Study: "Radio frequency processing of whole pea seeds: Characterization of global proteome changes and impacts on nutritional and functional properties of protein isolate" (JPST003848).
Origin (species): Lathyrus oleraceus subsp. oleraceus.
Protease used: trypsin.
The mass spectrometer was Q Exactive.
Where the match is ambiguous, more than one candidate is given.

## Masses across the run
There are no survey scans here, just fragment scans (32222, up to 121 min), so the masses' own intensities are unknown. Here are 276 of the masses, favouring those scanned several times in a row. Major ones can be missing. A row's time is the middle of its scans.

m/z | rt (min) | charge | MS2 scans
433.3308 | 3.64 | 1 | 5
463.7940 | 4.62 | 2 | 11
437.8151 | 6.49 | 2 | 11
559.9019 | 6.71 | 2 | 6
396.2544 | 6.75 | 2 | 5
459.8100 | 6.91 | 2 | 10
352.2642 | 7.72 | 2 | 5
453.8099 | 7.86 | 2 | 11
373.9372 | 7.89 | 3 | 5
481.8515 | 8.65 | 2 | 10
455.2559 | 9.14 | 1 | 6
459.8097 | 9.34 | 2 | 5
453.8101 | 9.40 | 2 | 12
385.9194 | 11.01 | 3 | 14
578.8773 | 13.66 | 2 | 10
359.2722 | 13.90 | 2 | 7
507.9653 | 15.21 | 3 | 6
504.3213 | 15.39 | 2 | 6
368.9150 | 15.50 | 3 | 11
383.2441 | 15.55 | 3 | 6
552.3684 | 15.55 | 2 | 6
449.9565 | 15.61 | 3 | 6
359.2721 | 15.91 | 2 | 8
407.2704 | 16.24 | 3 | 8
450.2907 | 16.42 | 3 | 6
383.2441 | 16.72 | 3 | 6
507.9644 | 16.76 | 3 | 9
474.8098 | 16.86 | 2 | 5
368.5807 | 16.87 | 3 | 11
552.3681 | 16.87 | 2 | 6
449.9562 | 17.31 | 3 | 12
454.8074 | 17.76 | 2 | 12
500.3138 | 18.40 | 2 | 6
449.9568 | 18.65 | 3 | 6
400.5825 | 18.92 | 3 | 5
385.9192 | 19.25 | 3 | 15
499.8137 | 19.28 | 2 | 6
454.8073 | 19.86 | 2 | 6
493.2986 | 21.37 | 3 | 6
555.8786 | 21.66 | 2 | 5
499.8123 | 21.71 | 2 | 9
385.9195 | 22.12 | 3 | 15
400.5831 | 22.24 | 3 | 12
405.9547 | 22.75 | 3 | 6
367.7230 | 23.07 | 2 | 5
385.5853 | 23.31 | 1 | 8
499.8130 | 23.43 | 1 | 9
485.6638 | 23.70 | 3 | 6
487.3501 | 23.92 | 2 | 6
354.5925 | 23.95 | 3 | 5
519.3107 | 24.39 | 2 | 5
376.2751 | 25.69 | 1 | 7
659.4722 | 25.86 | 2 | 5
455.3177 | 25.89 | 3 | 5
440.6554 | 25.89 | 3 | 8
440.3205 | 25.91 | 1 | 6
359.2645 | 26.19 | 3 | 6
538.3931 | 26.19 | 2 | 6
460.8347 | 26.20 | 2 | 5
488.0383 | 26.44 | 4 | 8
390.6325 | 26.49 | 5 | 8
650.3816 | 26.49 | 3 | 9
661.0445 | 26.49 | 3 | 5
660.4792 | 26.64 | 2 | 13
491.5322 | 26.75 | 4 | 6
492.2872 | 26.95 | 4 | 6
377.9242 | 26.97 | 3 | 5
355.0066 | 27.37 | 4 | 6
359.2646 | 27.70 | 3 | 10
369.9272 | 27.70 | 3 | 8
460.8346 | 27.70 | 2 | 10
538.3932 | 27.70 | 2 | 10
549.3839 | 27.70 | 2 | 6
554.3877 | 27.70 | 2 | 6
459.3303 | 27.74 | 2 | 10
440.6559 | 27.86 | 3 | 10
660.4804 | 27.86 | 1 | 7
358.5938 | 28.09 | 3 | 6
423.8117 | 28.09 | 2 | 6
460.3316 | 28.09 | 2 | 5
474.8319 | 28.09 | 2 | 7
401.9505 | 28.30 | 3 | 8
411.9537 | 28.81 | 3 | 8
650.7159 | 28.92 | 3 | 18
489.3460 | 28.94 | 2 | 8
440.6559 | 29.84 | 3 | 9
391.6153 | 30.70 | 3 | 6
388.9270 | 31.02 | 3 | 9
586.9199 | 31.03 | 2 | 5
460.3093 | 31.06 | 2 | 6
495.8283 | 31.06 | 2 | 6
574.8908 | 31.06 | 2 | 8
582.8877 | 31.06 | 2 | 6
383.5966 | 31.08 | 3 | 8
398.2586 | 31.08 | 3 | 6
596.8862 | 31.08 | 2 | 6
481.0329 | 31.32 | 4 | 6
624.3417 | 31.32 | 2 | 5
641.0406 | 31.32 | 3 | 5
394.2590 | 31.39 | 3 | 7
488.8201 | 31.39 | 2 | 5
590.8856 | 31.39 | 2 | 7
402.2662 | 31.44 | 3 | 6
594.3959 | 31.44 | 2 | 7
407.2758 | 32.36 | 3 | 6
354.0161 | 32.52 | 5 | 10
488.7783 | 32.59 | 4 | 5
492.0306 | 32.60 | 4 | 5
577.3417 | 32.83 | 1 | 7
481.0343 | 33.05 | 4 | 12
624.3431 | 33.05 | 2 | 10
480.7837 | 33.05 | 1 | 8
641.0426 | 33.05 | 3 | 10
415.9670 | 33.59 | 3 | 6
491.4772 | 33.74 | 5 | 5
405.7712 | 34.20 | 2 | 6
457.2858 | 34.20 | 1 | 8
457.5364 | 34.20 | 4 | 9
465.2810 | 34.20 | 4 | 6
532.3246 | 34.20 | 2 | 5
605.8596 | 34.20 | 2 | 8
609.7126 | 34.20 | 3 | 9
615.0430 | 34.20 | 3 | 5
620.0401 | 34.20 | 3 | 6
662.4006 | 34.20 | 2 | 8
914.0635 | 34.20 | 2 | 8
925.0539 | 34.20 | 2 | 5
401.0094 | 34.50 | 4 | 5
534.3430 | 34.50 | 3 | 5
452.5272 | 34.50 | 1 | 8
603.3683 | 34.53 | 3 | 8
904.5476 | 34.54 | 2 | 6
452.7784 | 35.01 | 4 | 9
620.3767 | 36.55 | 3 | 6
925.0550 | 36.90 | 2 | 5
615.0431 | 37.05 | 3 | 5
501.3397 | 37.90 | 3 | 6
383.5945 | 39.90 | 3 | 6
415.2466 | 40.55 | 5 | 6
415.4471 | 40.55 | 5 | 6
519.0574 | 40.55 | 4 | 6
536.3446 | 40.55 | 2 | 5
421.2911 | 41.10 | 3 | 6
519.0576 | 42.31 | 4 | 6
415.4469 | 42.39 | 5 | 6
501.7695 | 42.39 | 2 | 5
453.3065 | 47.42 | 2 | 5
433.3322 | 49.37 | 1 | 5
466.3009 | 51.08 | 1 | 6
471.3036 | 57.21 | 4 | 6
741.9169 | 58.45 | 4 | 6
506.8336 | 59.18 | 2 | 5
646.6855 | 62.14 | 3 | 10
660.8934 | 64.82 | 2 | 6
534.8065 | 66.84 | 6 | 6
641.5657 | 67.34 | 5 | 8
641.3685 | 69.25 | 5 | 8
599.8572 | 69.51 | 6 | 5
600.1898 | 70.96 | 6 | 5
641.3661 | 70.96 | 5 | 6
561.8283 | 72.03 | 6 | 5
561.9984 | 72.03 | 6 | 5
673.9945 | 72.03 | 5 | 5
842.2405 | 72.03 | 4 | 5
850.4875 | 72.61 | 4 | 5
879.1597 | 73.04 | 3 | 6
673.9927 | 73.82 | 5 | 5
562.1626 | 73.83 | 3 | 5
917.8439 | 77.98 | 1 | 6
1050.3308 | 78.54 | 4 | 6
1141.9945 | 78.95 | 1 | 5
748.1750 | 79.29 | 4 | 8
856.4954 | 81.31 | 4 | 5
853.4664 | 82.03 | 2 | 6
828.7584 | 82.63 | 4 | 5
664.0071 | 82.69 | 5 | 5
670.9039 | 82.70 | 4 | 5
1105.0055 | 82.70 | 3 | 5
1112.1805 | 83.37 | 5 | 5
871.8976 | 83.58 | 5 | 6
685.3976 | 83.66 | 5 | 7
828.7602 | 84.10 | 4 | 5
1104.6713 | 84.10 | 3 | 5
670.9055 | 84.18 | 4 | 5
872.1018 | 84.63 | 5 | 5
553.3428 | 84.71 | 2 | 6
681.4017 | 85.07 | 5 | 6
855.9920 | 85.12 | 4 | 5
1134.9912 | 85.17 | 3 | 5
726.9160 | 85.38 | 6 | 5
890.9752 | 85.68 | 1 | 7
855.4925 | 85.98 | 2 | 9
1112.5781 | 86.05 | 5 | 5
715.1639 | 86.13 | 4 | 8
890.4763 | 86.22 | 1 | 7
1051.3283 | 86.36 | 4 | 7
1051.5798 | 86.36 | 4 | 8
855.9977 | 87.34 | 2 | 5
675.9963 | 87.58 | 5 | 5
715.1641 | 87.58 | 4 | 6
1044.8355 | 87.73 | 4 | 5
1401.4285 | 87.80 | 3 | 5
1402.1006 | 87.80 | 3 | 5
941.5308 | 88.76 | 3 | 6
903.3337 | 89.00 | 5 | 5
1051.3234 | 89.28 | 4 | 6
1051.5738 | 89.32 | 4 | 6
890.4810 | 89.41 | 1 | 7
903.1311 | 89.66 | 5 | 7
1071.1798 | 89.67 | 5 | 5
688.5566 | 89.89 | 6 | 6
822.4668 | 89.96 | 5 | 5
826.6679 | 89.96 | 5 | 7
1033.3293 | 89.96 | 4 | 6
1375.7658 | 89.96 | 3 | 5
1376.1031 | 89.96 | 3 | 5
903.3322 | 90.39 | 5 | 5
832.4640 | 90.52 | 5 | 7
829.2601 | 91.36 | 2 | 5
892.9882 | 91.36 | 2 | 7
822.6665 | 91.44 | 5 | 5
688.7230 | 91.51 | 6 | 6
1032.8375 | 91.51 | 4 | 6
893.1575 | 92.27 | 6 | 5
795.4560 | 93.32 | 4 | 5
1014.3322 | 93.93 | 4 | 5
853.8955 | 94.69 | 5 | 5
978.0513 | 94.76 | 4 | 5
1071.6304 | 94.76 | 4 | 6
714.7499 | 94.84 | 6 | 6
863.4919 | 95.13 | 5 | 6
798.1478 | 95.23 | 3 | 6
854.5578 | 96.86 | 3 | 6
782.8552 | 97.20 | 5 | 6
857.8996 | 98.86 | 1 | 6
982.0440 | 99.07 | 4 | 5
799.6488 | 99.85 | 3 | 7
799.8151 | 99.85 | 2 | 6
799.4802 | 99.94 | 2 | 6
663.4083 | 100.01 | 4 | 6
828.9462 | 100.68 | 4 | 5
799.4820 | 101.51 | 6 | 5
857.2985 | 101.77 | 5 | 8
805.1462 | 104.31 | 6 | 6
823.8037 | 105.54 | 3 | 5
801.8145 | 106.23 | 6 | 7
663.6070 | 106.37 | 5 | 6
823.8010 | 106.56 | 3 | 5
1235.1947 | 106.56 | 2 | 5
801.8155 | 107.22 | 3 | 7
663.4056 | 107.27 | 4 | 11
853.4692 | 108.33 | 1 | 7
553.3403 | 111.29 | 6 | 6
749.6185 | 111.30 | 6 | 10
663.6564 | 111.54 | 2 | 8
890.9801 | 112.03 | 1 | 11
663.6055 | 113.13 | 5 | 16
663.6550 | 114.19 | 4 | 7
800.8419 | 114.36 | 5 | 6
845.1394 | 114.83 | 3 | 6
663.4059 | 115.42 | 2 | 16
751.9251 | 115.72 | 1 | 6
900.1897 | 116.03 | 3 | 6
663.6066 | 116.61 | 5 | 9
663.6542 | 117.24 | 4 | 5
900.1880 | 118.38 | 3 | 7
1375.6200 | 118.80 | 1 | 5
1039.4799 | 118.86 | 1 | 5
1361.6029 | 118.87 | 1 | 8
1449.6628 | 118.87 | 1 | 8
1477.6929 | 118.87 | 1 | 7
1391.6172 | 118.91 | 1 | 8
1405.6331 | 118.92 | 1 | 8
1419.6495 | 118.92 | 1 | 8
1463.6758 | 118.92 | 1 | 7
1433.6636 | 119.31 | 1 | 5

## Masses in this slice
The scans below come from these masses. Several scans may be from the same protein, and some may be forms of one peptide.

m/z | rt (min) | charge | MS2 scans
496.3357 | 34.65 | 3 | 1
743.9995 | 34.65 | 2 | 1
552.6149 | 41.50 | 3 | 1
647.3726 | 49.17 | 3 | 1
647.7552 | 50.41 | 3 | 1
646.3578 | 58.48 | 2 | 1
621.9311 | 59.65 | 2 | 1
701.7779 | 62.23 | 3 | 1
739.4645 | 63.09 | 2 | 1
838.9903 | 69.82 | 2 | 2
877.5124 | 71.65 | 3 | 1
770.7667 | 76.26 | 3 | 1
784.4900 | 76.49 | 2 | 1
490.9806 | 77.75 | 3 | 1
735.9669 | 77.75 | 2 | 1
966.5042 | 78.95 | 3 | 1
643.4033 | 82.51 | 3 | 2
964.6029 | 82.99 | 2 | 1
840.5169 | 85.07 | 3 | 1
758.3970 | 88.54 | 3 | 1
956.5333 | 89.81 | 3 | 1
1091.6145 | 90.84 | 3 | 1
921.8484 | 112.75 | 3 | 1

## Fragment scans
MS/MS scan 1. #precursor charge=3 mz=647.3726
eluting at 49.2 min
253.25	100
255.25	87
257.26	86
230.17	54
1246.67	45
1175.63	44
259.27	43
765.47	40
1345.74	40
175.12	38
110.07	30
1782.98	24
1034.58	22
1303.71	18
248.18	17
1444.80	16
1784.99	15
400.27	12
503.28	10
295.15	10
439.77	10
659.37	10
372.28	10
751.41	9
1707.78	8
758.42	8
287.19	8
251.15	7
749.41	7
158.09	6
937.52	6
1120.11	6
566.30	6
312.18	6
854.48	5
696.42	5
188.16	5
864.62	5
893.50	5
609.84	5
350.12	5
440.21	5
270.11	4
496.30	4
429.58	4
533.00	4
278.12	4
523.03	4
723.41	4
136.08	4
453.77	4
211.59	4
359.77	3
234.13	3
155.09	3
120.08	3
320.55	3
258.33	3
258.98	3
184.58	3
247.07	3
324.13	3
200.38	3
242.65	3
Call: [+229.1629]-GLC[+45.9877]K[+229.1629]PGDAVVALHR - probable
From: Pyruvate kinase (KIW84_011328, A0A9D4YNY4)
Ion assignments: 110.07: imm(H), 158.09: y1-NH3+, 175.12: y1+, 230.17: intact tag, 270.11: PGD internal, 287.19: b1+, 295.15: y2-NH3+, 312.18: y2+, 372.28: a2+, 400.27: b2+, 440.21: PGDAV internal, 453.77: b4++, 496.30: y4+, 696.42: y11++, 758.42: b11++, 765.47: y7+, 937.52: y9+, 1034.58: y10+, 1175.63: b7+, 1246.67: b8+, 1345.74: b9+, 1444.80: b10+

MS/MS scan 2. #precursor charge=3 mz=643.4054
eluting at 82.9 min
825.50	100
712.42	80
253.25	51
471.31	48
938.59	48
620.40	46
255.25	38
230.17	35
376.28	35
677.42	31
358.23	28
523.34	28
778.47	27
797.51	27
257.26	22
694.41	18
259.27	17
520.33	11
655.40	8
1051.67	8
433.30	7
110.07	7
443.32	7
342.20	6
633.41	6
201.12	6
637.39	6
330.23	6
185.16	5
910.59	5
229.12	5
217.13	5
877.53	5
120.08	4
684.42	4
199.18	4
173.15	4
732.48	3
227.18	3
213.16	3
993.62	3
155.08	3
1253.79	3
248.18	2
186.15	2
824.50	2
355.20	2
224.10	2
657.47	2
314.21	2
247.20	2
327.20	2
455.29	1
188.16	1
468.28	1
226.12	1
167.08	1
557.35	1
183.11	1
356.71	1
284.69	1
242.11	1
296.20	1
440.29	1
Call: (tmt)-QLPSGLLLVTGPFK(tmt) - secure
From: 60S ribosomal protein L6 (KIW84_052090, A0A9D4WR70)
Ion assignments: 120.08: imm(F), 155.08: GP internal, 183.11: VT-H2O internal, 185.16: LV-CO internal, 199.18: LL-CO internal, 201.12: VT internal, 213.16: LV internal, 224.10: PSG-H2O internal, 227.18: LL internal, 230.17: intact tag, 242.11: PSG internal, 296.20: LVT-H2O internal, 314.21: LVT internal, 330.23: a1+, 355.20: LPSG internal, 358.23: b1+, 376.28: y1+, 443.32: a2+, 468.28: PSGLL internal, 471.31: b2+, 523.34: y2+, 620.40: y3+, 637.39: b4-H2O+, 655.40: b4+, 677.42: y4+, 684.42: a5+, 694.41: b5-H2O+, 712.42: b5+, 778.47: y5+, 797.51: a6+, 825.50: b6+, 877.53: y6+, 910.59: a7+, 938.59: b7+, 1051.67: b8+

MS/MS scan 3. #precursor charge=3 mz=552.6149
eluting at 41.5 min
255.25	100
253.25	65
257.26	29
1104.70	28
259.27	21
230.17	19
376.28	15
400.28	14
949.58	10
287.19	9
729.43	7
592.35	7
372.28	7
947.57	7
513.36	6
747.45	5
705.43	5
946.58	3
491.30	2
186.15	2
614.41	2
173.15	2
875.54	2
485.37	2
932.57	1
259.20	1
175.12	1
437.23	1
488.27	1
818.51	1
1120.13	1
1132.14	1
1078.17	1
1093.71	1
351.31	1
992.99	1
Call: unknown

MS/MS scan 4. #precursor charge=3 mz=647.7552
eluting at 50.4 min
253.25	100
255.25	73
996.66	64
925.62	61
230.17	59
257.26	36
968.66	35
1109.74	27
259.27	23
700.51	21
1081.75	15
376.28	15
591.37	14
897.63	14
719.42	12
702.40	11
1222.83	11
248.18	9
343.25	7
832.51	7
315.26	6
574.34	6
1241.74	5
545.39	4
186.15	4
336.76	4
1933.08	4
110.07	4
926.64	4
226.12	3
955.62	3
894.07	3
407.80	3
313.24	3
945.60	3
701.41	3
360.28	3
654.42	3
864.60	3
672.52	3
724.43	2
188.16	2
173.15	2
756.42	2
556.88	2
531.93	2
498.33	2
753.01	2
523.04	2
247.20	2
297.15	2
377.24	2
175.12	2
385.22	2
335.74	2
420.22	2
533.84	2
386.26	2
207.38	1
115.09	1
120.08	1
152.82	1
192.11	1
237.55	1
Call: (tmt)-IK(tmt)PQALLQQSK(tmt) - secure
From: Peptidyl-prolyl cis-trans isomerase (KIW84_064893, A0A9D5A9N6)
Ion assignments: 230.17: intact tag, 297.15: PQA internal, 315.26: a1+, 343.25: b1+, 376.28: y1+, 574.34: y3-NH3+, 591.37: y3+, 654.42: K(tmt)PQA internal, 672.52: a2+, 700.51: b2+, 701.41: y4-H2O+, 702.40: y4-NH3+, 719.42: y4+, 832.51: y5+, 897.63: a4+, 925.62: b4+, 945.60: y6+, 968.66: a5+, 996.66: b5+, 1081.75: a6+, 1109.74: b6+, 1222.83: b7+, 1241.74: y9+

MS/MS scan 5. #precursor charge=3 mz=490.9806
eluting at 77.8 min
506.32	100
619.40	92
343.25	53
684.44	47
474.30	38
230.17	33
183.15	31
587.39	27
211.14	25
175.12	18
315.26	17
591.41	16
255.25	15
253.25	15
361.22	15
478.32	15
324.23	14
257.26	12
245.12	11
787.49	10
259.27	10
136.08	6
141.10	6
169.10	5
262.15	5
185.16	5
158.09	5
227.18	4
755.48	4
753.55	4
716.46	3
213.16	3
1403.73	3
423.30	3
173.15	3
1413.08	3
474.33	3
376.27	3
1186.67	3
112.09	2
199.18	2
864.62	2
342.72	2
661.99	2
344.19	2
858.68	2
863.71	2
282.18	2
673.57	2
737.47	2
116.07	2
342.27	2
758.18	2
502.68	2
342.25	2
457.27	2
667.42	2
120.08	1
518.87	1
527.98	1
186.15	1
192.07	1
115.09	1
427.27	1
Call: (tmt)-LYLPAPLLVSR - secure
From: Cytochrome P450 (KIW84_076391, A0A9D4VZN5)
Ion assignments: 112.09: imm(R-NH3), 136.08: imm(Y), 141.10: PA-CO internal, 158.09: y1-NH3+, 169.10: PA internal, 175.12: y1+, 183.15: LP-CO internal, 185.16: LV-CO internal, 199.18: LL-CO internal, 211.14: LP internal, 213.16: LV internal, 227.18: LL internal, 230.17: intact tag, 245.12: y2-NH3+, 262.15: y2+, 282.18: LPA internal, 315.26: a1+, 324.23: PLL internal, 342.72: y6++, 343.25: b1+, 344.19: y3-NH3+, 361.22: y3+, 423.30: PLLV internal, 457.27: y4-NH3+, 474.30: y4+, 478.32: a2+, 506.32: b2+, 587.39: y5+, 591.41: a3+, 619.40: b3+, 667.42: y6-NH3+, 684.44: y6+, 716.46: b4+, 737.47: y7-H2O+, 755.48: y7+, 787.49: b5+

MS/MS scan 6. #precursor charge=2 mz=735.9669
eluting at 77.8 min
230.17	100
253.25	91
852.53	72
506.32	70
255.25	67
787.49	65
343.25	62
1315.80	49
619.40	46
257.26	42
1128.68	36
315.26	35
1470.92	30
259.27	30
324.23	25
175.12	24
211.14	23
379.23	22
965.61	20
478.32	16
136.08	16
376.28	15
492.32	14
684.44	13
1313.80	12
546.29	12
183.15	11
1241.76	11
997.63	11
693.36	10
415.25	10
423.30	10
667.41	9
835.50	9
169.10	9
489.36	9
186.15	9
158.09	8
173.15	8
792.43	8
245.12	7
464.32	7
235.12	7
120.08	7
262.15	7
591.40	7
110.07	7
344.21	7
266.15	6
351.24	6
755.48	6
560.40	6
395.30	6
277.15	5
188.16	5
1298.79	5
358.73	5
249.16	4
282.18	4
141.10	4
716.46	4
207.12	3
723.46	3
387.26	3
Same neutral mass as scan 5, at another charge and at about the same time. Shared peaks include that scan's b2+, b3+, b4+, b5+, y1+, y2+, y6+ and y7+.
Call: (tmt)-LYLPAPLLVSR - secure
From: Cytochrome P450 (KIW84_076391, A0A9D4VZN5)
Ion assignments: 136.08: imm(Y), 141.10: PA-CO internal, 158.09: y1-NH3+, 169.10: PA internal, 175.12: y1+, 183.15: LP-CO internal, 211.14: LP internal, 230.17: intact tag, 245.12: y2-NH3+, 249.16: YL-CO internal, 262.15: y2+, 266.15: PAP internal, 277.15: YL internal, 282.18: LPA internal, 315.26: a1+, 324.23: PLL internal, 343.25: b1+, 379.23: LPAP internal, 423.30: PLLV internal, 478.32: a2+, 492.32: PAPLL internal, 506.32: b2+, 591.40: a3+, 619.40: b3+, 667.41: y6-NH3+, 684.44: y6+, 716.46: b4+, 755.48: y7+, 787.49: b5+, 835.50: y8-NH3+, 852.53: y8+, 965.61: y9+, 997.63: b7+, 1128.68: y10+, 1470.92: precursor+

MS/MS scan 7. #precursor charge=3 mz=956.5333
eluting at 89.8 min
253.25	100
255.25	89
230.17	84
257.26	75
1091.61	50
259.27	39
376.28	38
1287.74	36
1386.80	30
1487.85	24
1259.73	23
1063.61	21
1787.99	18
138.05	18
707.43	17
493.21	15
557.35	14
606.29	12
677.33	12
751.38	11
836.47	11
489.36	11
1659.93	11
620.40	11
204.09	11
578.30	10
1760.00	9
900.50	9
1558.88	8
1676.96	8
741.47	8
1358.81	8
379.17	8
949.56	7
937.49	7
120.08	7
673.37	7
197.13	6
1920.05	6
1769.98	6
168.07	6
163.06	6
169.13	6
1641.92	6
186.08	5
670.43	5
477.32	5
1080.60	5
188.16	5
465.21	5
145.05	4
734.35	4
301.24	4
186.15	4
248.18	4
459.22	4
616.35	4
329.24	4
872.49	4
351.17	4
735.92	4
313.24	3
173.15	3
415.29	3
Call: [+229.1629]-C[+45.9877]NLAGK[+229.1629]PVVTATQMLESMIK[+229.1629] - probable
From: Pyruvate kinase (KIW84_011328, A0A9D4YNY4)
Ion assignments: 230.17: intact tag, 351.17: a1+, 376.28: y1+, 379.17: b1+, 465.21: a2+, 489.36: y2+, 493.21: b2+, 578.30: a3+, 606.29: b3+, 620.40: y3+, 677.33: b4+, 707.43: y4+, 734.35: b5+, 735.92: b10-NH3++, 836.47: y5+, 949.56: y6+, 1063.61: a6+, 1080.60: y7+, 1091.61: b6+, 1259.73: a8+, 1287.74: b8+, 1358.81: a9+, 1386.80: b9+, 1487.85: b10+, 1558.88: b11+, 1641.92: b12-H2O+, 1659.93: b12+, 1760.00: a13+, 1769.98: b13-H2O+, 1787.99: b13+

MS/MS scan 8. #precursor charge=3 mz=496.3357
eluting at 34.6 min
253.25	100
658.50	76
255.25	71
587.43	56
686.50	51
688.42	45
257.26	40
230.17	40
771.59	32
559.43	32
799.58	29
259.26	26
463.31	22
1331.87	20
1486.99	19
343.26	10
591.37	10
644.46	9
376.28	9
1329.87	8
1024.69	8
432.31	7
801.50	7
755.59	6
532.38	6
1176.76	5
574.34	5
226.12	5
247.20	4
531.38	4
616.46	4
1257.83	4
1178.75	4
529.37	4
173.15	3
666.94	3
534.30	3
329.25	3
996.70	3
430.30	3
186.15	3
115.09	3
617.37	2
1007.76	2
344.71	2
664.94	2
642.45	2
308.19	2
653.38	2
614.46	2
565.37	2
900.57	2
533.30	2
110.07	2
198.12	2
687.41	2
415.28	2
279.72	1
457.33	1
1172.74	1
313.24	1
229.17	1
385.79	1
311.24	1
Call: (tmt)-K(tmt)VLPQSK(tmt) - secure
From: 60S ribosomal protein L6 (KIW84_052090, A0A9D4WR70)
Ion assignments: 198.12: PQ-CO internal, 226.12: PQ internal, 230.17: intact tag, 344.71: y4++, 376.28: y1+, 463.31: y2+, 559.43: a1+, 574.34: y3-NH3+, 587.43: b1+, 591.37: y3+, 658.50: a2+, 686.50: b2+, 688.42: y4+, 771.59: a3+, 799.58: b3+, 801.50: y5+, 900.57: y6+, 996.70: a5+, 1024.69: b5+, 1486.99: precursor+

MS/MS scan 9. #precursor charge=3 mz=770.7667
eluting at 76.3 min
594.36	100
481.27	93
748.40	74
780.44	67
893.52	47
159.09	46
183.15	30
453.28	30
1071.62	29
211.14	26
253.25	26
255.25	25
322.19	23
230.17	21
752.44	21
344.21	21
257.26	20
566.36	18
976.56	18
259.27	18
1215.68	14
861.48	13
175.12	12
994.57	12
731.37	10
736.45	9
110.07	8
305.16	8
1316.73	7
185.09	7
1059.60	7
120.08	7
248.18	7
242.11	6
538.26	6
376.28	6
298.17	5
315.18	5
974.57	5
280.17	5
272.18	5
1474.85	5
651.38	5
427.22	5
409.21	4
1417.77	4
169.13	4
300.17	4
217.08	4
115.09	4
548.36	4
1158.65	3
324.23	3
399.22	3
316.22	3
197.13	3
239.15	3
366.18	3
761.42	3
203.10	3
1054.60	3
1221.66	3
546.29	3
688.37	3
Call: (tmt)-NHLWLTTGSPLIPLSEFR - secure
From: UspA domain-containing protein (KIW84_075698, A0A9D4VW12)
Ion assignments: 110.07: imm(H), 120.08: imm(F), 159.09: imm(W), 175.12: y1+, 183.15: PL-CO internal, 185.09: SP internal, 203.10: TT internal, 211.14: PL internal, 217.08: SE internal, 230.17: intact tag, 242.11: GSP internal, 272.18: LW-CO internal, 280.17: SPL-H2O internal, 298.17: SPL internal, 300.17: LW internal, 305.16: y2-NH3+, 316.22: a1+, 322.19: y2+, 324.23: PLI internal, 344.21: b1+, 427.22: PLSE internal, 453.28: a2+, 481.27: b2+, 538.26: y4+, 566.36: a3+, 594.36: b3+, 731.37: y6-NH3+, 748.40: y6+, 752.44: a4+, 780.44: b4+, 861.48: y7+, 893.52: b5+, 974.57: y8+, 976.56: b6-H2O+, 994.57: b6+, 1071.62: y9+, 1158.65: y10+, 1215.68: y11+, 1221.66: b9-H2O+, 1316.73: y12+, 1417.77: y13+

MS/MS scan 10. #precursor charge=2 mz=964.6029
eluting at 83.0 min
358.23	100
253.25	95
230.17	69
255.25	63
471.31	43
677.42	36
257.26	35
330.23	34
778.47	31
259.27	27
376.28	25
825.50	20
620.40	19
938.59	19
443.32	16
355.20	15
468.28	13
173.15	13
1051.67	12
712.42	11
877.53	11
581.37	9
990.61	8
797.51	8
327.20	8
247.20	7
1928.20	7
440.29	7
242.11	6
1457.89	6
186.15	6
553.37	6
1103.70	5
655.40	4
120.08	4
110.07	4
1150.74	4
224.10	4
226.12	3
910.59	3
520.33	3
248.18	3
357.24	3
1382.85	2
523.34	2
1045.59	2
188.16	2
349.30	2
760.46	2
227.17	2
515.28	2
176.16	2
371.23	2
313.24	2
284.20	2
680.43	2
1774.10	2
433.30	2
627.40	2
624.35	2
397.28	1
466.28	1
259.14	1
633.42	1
The same neutral mass as scan 2, at another charge and at about the same time. Shared peaks include scan 2's b7+, b8+, y1+, y2+, y3+, y4+, y5+ and y6+.
Call: (tmt)-QLPSGLLLVTGPFK(tmt) - secure
From: 60S ribosomal protein L6 (KIW84_052090, A0A9D4WR70)
Ion assignments: 120.08: imm(F), 224.10: PSG-H2O internal, 227.17: LL internal, 230.17: intact tag, 242.11: PSG internal, 284.20: GLL internal, 330.23: a1+, 355.20: LPSG internal, 358.23: b1+, 371.23: SGLL internal, 376.28: y1+, 397.28: GLLL internal, 443.32: a2+, 468.28: PSGLL internal, 471.31: b2+, 523.34: y2+, 581.37: PSGLLL internal, 620.40: y3+, 627.40: a4+, 655.40: b4+, 677.42: y4+, 712.42: b5+, 760.46: y5-H2O+, 778.47: y5+, 797.51: a6+, 825.50: b6+, 877.53: y6+, 910.59: a7+, 938.59: b7+, 990.61: y7+, 1051.67: b8+, 1103.70: y8+, 1150.74: b9+, 1457.89: y12+, 1928.20: precursor+

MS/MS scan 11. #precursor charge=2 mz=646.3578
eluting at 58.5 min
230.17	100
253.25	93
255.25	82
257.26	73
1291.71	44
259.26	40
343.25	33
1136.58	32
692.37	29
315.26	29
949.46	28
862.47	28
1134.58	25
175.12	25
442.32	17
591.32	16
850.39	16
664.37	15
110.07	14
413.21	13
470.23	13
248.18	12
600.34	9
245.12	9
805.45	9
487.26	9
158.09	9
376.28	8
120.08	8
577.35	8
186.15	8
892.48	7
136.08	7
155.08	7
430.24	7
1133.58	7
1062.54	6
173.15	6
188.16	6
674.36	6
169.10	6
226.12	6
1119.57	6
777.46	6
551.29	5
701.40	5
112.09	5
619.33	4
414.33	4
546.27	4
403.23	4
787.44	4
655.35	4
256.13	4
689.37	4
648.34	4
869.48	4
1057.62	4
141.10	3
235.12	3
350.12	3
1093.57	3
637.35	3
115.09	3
Call: [+229.1629]-IVC[+45.9877]TLGPASR - probable
From: Pyruvate kinase (KIW84_011328, A0A9D4YNY4)
Ion assignments: 112.09: imm(R-NH3), 158.09: y1-NH3+, 175.12: y1+, 226.12: GPA internal, 230.17: intact tag, 245.12: y2-NH3+, 256.13: PAS internal, 315.26: a1+, 343.25: b1+, 350.12: VC[+45.9877]T internal, 413.21: y4-NH3+, 414.33: a2+, 430.24: y4+, 442.32: b2+, 470.23: y5-NH3+, 487.26: y5+, 591.32: b3+, 600.34: y6+, 637.35: precursor-H2O++, 664.37: a4+, 674.36: b4-H2O+, 692.37: b4+, 701.40: y7+, 777.46: a5+, 787.44: b5-H2O+, 805.45: b5+, 850.39: y8+, 862.47: b6+, 949.46: y9+, 1291.71: precursor+

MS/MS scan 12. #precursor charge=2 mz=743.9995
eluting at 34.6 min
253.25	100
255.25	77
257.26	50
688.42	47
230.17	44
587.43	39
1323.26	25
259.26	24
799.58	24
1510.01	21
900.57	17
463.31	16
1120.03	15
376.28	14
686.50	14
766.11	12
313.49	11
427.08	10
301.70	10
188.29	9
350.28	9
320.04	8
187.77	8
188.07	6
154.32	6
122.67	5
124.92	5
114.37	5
The same neutral mass as scan 8, at another charge and at about the same time. Recurring here: scan 8's b1+, b2+, b3+, y1+, y2+, y4+ and y6+.
Call: (tmt)-K(tmt)VLPQSK(tmt) - probable
From: 60S ribosomal protein L6 (KIW84_052090, A0A9D4WR70)
Ion assignments: 230.17: intact tag, 376.28: y1+, 463.31: y2+, 587.43: b1+, 686.50: b2+, 688.42: y4+, 799.58: b3+, 900.57: y6+

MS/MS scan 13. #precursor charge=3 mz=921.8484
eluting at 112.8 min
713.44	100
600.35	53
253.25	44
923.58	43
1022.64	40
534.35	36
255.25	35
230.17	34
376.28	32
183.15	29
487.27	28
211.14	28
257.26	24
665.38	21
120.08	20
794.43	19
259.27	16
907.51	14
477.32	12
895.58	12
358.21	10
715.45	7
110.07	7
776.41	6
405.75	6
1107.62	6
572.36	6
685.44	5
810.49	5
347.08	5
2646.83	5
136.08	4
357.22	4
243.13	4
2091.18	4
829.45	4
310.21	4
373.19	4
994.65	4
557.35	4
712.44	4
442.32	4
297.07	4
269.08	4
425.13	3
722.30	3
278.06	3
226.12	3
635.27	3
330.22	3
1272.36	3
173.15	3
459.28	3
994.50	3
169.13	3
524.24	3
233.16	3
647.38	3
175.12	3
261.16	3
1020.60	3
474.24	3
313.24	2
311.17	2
Call: [+229.1629]-QELLPLVPLFC[+45.9877]QSLLEMGTK[+229.1629] - probable
From: Peptidase M16C associated domain-containing protein (KIW84_046508, A0A9D4XR61)
Ion assignments: 120.08: imm(F), 183.15: LP-CO internal, 211.14: LP internal, 230.17: intact tag, 233.16: LF-CO internal, 243.13: EL internal, 261.16: LF internal, 269.08: FC[+45.9877]-CO internal, 278.06: C[+45.9877]Q internal, 297.07: FC[+45.9877] internal, 310.21: PLV internal, 358.21: PLF internal, 376.28: y1+, 425.13: FC[+45.9877]Q internal, 459.28: a2+, 477.32: y2+, 487.27: b2+, 534.35: y3+, 572.36: a3+, 600.35: b3+, 635.27: PLFC[+45.9877]Q internal, 647.38: y4-H2O+, 665.38: y4+, 685.44: a4+, 713.44: b4+, 722.30: PLFC[+45.9877]QS internal, 794.43: y5+, 810.49: b5+, 895.58: a6+, 907.51: y6+, 923.58: b6+, 994.65: a7+, 1020.60: y7+, 1022.64: b7+, 1107.62: y8+

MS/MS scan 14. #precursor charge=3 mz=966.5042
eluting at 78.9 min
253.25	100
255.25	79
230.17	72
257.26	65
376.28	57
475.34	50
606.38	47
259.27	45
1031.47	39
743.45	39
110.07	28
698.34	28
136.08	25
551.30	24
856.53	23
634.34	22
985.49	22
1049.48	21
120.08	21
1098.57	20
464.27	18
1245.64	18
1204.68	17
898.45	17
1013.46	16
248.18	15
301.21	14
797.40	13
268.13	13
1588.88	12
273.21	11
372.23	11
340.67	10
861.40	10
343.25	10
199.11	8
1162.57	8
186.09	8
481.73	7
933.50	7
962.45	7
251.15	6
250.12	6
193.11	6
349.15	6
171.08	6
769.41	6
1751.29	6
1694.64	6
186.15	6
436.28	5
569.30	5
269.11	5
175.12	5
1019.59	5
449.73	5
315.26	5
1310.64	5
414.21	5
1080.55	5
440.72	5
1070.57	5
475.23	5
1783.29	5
Call: (tmt)-AYSM(ox)YTSIFPTSVGQYLHMVK(tmt) - secure
From: Transmembrane protein (KIW84_076844, A0A9D5A412)
Ion assignments: 110.07: imm(H), 120.08: imm(F), 136.08: imm(Y), 186.09: GQ internal, 199.11: PT internal, 230.17: intact tag, 251.15: LH internal, 269.11: HM internal, 273.21: a1+, 301.21: b1+, 349.15: GQY internal, 372.23: y4++, 376.28: y1+, 414.21: YLH internal, 436.28: a2+, 464.27: b2+, 475.34: y2+, 551.30: b3+, 606.38: y3+, 634.34: b4-CH4SO+, 698.34: b4+, 743.45: y4+, 797.40: b5-CH4SO+, 856.53: y5+, 861.40: b5+, 898.45: b6-CH4SO+, 962.45: b6+, 1019.59: y6+, 1031.47: b7-H2O+, 1049.48: b7+, 1098.57: b8-CH4SO+, 1162.57: b8+, 1204.68: y8+, 1245.64: b9-CH4SO+, 1588.88: y12+

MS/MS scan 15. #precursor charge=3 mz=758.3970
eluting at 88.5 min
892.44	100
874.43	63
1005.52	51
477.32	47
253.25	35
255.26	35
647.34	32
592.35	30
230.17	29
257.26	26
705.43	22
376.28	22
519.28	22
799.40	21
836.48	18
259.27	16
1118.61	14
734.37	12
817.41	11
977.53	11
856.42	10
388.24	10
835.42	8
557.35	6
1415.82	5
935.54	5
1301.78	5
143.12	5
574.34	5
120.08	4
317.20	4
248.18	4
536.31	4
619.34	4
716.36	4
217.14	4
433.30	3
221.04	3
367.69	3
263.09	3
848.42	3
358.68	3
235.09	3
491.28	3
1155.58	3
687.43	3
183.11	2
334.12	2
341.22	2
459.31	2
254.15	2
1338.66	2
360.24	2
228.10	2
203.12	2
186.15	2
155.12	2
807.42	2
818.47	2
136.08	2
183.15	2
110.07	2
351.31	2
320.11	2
Call: [+229.1629]-SAMQSTGILC[+45.9877]AVMLDTK[+229.1629] - probable
From: Pyruvate kinase (KIW84_011328, A0A9D4YNY4)
Ion assignments: 221.04: C[+45.9877]A internal, 230.17: intact tag, 235.09: LC[+45.9877]-CO internal, 263.09: LC[+45.9877] internal, 317.20: b1+, 320.11: C[+45.9877]AV internal, 334.12: LC[+45.9877]A internal, 360.24: a2+, 376.28: y1+, 388.24: b2+, 459.31: y2-H2O+, 477.32: y2+, 491.28: a3+, 519.28: b3+, 574.34: y3-H2O+, 592.35: y3+, 619.34: a4+, 647.34: b4+, 687.43: y4-H2O+, 705.43: y4+, 716.36: b5-H2O+, 734.37: b5+, 807.42: a6+, 817.41: b6-H2O+, 818.47: y5-H2O+, 835.42: b6+, 836.48: y5+, 874.43: b7-H2O+, 892.44: b7+, 935.54: y6+, 977.53: a8+, 1005.52: b8+, 1118.61: b9+, 1155.58: y8+

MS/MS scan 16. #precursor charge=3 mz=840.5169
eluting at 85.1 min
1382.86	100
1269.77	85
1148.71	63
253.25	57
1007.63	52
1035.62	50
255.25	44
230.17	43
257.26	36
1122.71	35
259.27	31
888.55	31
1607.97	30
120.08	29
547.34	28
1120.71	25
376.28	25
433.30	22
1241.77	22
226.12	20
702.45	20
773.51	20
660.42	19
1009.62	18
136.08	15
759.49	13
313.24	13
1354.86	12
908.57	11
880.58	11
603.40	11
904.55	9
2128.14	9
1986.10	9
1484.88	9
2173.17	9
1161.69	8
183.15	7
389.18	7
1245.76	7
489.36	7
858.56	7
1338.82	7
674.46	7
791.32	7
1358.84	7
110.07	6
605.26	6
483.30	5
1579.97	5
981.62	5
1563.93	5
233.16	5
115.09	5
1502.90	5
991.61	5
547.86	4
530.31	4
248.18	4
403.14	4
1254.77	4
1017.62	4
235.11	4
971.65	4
Call: (tmt)-K(tmt)DVSFLPISGLMGLNLK(tmt) - secure
From: Tr-type G domain-containing protein (KIW84_070137, A0A9D4ZTZ6)
Ion assignments: 120.08: imm(F), 230.17: intact tag, 376.28: y1+, 489.36: y2+, 603.40: y3+, 674.46: a2+, 702.45: b2+, 773.51: y5+, 888.55: b4+, 904.55: y6+, 1007.63: a5+, 1017.62: y7+, 1035.62: b5+, 1120.71: a6+, 1148.71: b6+, 1161.69: y9+, 1245.76: b7+, 1358.84: b8+, 1502.90: b10+

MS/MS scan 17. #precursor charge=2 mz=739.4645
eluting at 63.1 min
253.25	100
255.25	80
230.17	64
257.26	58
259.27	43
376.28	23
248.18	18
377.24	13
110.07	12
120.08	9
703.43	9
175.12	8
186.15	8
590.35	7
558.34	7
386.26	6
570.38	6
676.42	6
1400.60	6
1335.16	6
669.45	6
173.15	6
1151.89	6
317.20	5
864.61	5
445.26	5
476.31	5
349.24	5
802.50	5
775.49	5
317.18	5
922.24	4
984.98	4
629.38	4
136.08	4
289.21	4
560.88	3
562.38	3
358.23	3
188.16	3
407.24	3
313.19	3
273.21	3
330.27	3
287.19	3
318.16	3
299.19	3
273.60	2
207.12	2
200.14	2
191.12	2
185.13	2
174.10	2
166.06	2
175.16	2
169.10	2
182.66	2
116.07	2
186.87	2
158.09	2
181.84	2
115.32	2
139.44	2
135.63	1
Call: (tmt)-FVNLVNSVK(tmt) - probable
From: Protein pelota homolog (KIW84_061412, A0A9D4W2G2)
Ion assignments: 120.08: imm(F), 230.17: intact tag, 349.24: a1+, 376.28: y1+, 377.24: b1+, 476.31: b2+, 562.38: y3+, 590.35: b3+, 676.42: y4+, 703.43: b4+, 775.49: y5+, 802.50: b5+

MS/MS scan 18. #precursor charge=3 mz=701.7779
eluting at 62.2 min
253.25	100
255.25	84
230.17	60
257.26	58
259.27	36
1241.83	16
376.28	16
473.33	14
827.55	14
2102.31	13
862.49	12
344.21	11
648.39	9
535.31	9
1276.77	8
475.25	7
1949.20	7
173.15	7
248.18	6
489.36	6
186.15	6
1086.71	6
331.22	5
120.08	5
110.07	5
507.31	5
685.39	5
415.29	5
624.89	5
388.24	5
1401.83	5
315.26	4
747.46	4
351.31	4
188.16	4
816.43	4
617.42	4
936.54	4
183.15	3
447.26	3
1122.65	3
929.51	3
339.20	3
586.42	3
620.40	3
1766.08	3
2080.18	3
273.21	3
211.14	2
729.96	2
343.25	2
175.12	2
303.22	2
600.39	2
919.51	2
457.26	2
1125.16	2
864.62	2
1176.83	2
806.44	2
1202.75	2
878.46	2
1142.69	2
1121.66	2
Call: (tmt)-TGFLVDGK(tmt)PIQLK(tmt) - secure
From: Pyruvate kinase (KIW84_011328, A0A9D4YNY4)
Ion assignments: 120.08: imm(F), 230.17: intact tag, 303.22: a1+, 331.22: b1+, 376.28: y1+, 388.24: b2+, 489.36: y2+, 507.31: a3+, 535.31: b3+, 600.39: y3-NH3+, 617.42: y3+, 620.40: a4+, 648.39: b4+, 747.46: b5+, 827.55: y5+, 862.49: b6+, 919.51: b7+, 1241.83: y7+, 1276.77: b8+

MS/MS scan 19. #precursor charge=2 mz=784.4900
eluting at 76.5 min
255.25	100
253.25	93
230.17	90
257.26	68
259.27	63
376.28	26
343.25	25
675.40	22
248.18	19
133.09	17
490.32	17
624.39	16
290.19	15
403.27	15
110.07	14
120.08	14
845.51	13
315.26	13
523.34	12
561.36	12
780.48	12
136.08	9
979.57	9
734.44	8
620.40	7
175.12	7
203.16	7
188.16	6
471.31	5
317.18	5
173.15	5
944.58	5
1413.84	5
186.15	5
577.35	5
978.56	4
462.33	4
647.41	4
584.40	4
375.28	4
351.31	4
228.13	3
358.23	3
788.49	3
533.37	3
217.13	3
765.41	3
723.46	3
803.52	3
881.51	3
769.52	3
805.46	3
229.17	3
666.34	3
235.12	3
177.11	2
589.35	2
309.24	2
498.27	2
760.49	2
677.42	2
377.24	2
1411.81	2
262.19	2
Call: (tmt)-LFANLGVTFK(tmt) - secure
From: Glutaredoxin (KIW84_035075, A0A9D4Y0H7)
Ion assignments: 120.08: imm(F), 230.17: intact tag, 315.26: a1+, 343.25: b1+, 376.28: y1+, 462.33: a2+, 490.32: b2+, 523.34: y2+, 533.37: a3+, 561.36: b3+, 624.39: y3+, 647.41: a4+, 675.40: b4+, 723.46: y4+, 760.49: a5+, 780.48: y5+, 788.49: b5+, 845.51: b6+, 944.58: b7+

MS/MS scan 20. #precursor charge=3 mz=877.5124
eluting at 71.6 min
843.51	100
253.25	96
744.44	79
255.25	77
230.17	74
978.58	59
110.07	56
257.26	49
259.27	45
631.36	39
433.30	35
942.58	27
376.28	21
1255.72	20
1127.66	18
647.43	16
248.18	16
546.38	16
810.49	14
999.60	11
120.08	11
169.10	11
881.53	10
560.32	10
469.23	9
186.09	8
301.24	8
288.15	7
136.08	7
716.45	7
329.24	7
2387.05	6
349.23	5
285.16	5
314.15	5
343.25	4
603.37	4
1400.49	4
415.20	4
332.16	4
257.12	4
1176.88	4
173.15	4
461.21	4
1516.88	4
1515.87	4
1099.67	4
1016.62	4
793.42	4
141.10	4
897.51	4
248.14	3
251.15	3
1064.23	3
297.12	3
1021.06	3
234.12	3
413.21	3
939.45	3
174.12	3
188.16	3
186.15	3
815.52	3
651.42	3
Call: (tmt)-VGSSALVVGQQFLHPAYTLGK(tmt) - secure
From: Protein EXORDIUM-like 2 (KIW84_072512, A0A9D4VME7)
Ion assignments: 110.07: imm(H), 120.08: imm(F), 136.08: imm(Y), 141.10: PA-CO internal, 169.10: PA internal, 186.09: GQ internal, 230.17: intact tag, 251.15: LH internal, 257.12: QQ internal, 285.16: VGQ internal, 301.24: a1+, 314.15: GQQ internal, 329.24: b1+, 332.16: PAY internal, 376.28: y1+, 413.21: VGQQ internal, 433.30: y2+, 461.21: GQQF internal, 546.38: y3+, 560.32: b4+, 603.37: a5+, 631.36: b5+, 647.43: y4+, 716.45: a6+, 744.44: b6+, 810.49: y5+, 815.52: a7+, 843.51: b7+, 881.53: y6+, 942.58: b8+, 978.58: y7+, 999.60: b9+, 1099.67: a10+, 1127.66: b10+, 1255.72: b11+, 1515.87: b13+

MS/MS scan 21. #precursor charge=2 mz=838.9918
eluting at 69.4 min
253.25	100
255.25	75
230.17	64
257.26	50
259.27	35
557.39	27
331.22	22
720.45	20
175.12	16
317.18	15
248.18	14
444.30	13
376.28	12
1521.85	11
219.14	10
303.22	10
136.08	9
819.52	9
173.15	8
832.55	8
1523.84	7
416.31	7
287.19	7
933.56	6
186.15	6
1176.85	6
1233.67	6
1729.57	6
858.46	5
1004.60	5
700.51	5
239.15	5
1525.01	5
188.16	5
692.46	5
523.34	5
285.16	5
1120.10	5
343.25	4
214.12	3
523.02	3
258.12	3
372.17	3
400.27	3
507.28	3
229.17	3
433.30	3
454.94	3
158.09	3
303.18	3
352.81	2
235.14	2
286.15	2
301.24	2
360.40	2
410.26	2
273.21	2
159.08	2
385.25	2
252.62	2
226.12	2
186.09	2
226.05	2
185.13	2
Call: (tmt)-TILYVNAWAIQR - secure
From: Cytochrome P450 (KIW84_076391, A0A9D4VZN5)
Ion assignments: 136.08: imm(Y), 158.09: y1-NH3+, 175.12: y1+, 230.17: intact tag, 285.16: VNA internal, 286.15: y2-NH3+, 303.18: y2+, 303.22: a1+, 331.22: b1+, 372.17: NAW internal, 416.31: a2+, 444.30: b2+, 557.39: b3+, 692.46: a4+, 720.45: b4+, 819.52: b5+, 858.46: y7+, 933.56: b6+, 1004.60: b7+, 1233.67: y10+

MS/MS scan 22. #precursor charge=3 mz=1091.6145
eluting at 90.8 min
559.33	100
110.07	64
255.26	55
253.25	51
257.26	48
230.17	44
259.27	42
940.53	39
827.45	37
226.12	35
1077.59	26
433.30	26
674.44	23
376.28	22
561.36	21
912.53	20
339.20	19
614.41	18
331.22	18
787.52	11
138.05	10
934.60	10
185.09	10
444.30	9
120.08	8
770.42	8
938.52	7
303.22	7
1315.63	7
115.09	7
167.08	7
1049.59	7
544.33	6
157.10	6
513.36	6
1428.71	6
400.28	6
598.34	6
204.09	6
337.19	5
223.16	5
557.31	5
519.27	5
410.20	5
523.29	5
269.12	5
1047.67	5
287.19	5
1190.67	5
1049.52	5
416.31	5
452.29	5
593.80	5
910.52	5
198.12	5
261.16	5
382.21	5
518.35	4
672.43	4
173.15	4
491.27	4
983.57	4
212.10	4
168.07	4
Call: (tmt)-GLITPGQSVLIEPTSGNTGIGLAFMAAAK(tmt) - probable
From: Cysteine synthase (KIW84_046431, A0A9D5AYL8)
Ion assignments: 120.08: imm(F), 230.17: intact tag, 287.19: b1+, 376.28: y1+, 400.28: b2+, 513.36: b3+, 518.35: y3+, 614.41: b4+, 938.52: y7+, 983.57: b8+

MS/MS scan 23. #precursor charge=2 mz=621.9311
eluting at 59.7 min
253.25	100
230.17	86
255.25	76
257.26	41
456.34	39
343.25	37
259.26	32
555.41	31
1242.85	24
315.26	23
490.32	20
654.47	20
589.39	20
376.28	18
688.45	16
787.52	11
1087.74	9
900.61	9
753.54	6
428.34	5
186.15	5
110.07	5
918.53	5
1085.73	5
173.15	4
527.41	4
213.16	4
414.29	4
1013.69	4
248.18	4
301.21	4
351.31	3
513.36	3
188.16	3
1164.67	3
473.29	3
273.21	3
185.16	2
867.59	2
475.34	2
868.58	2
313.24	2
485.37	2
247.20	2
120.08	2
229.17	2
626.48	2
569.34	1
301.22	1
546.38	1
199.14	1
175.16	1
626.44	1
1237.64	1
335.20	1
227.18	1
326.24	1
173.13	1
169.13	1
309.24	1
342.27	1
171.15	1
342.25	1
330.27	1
Call: (tmt)-LLVVVNK(tmt) - secure
From: Tr-type G domain-containing protein (KIW84_070137, A0A9D4ZTZ6)
Ion assignments: 230.17: intact tag, 315.26: a1+, 343.25: b1+, 376.28: y1+, 428.34: a2+, 456.34: b2+, 473.29: y2-NH3+, 490.32: y2+, 527.41: a3+, 555.41: b3+, 589.39: y3+, 626.48: a4+, 654.47: b4+, 688.45: y4+, 753.54: b5+, 787.52: y5+, 867.59: b6+, 900.61: y6+, 1242.85: precursor+

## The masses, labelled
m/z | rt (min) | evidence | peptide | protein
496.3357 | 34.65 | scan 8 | (tmt)-K(tmt)VLPQSK(tmt) | 60S ribosomal protein L6 (A0A9D4WR70)
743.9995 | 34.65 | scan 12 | (tmt)-K(tmt)VLPQSK(tmt) | 60S ribosomal protein L6 (A0A9D4WR70)
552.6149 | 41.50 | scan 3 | unknown | -
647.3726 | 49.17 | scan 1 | [+229.1629]-GLC[+45.9877]K[+229.1629]PGDAVVALHR | Pyruvate kinase (A0A9D4YNY4)
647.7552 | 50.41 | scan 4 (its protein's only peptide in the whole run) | (tmt)-IK(tmt)PQALLQQSK(tmt) | Peptidyl-prolyl cis-trans isomerase (A0A9D5A9N6) (rests on one peptide)
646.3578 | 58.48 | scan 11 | [+229.1629]-IVC[+45.9877]TLGPASR | Pyruvate kinase (A0A9D4YNY4)
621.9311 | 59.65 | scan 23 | (tmt)-LLVVVNK(tmt) | Tr-type G domain-containing protein (A0A9D4ZTZ6)
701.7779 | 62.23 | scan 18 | (tmt)-TGFLVDGK(tmt)PIQLK(tmt) | Pyruvate kinase (A0A9D4YNY4)
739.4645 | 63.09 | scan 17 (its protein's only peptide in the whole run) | (tmt)-FVNLVNSVK(tmt) | Protein pelota homolog (A0A9D4W2G2) (rests on one peptide)
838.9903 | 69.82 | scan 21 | (tmt)-TILYVNAWAIQR | Cytochrome P450 (A0A9D4VZN5)
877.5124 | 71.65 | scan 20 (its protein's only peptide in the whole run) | (tmt)-VGSSALVVGQQFLHPAYTLGK(tmt) | Protein EXORDIUM-like 2 (A0A9D4VME7) (rests on one peptide)
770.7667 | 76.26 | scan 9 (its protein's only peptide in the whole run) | (tmt)-NHLWLTTGSPLIPLSEFR | UspA domain-containing protein (A0A9D4VW12) (rests on one peptide)
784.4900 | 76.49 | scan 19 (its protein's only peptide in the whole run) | (tmt)-LFANLGVTFK(tmt) | Glutaredoxin (A0A9D4Y0H7) (rests on one peptide)
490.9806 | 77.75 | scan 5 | (tmt)-LYLPAPLLVSR | Cytochrome P450 (A0A9D4VZN5)
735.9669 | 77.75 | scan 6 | (tmt)-LYLPAPLLVSR | Cytochrome P450 (A0A9D4VZN5)
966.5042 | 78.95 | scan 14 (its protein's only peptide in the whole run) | (tmt)-AYSM(ox)YTSIFPTSVGQYLHMVK(tmt) | Transmembrane protein (A0A9D5A412) (rests on one peptide)
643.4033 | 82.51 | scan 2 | (tmt)-QLPSGLLLVTGPFK(tmt) | 60S ribosomal protein L6 (A0A9D4WR70)
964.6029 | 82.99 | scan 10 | (tmt)-QLPSGLLLVTGPFK(tmt) | 60S ribosomal protein L6 (A0A9D4WR70)
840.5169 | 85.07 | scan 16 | (tmt)-K(tmt)DVSFLPISGLMGLNLK(tmt) | Tr-type G domain-containing protein (A0A9D4ZTZ6)
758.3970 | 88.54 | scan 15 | [+229.1629]-SAMQSTGILC[+45.9877]AVMLDTK[+229.1629] | Pyruvate kinase (A0A9D4YNY4)
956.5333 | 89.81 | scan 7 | [+229.1629]-C[+45.9877]NLAGK[+229.1629]PVVTATQMLESMIK[+229.1629] | Pyruvate kinase (A0A9D4YNY4)
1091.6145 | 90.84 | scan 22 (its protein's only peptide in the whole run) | (tmt)-GLITPGQSVLIEPTSGNTGIGLAFMAAAK(tmt) | Cysteine synthase (A0A9D5AYL8) (rests on one peptide)
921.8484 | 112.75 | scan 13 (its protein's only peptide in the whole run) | [+229.1629]-QELLPLVPLFC[+45.9877]QSLLEMGTK[+229.1629] | Peptidase M16C associated domain-containing protein (A0A9D4XR61) (rests on one peptide)

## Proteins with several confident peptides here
- Scans 1, 7, 11, 15 and 18: 5 peptides of Pyruvate kinase (KIW84_011328, A0A9D4YNY4). These scans cover residues 24-33, 70-86, 92-104, 287-306 and 484-497 of its 510 residues.
- Scans 2, 8, 10 and 12: 2 peptides of 60S ribosomal protein L6 (KIW84_052090, A0A9D4WR70). These scans cover residues 120-133 and 193-199 of its 241 residues.
- Scans 5, 6 and 21: 2 peptides of Cytochrome P450 (KIW84_076391, A0A9D4VZN5). These scans cover residues 359-369 and 386-397 of its 493 residues.
- Scans 16 and 23: 2 peptides of Tr-type G domain-containing protein (KIW84_070137, A0A9D4ZTZ6). These scans cover residues 231-237 and 270-286 of its 514 residues.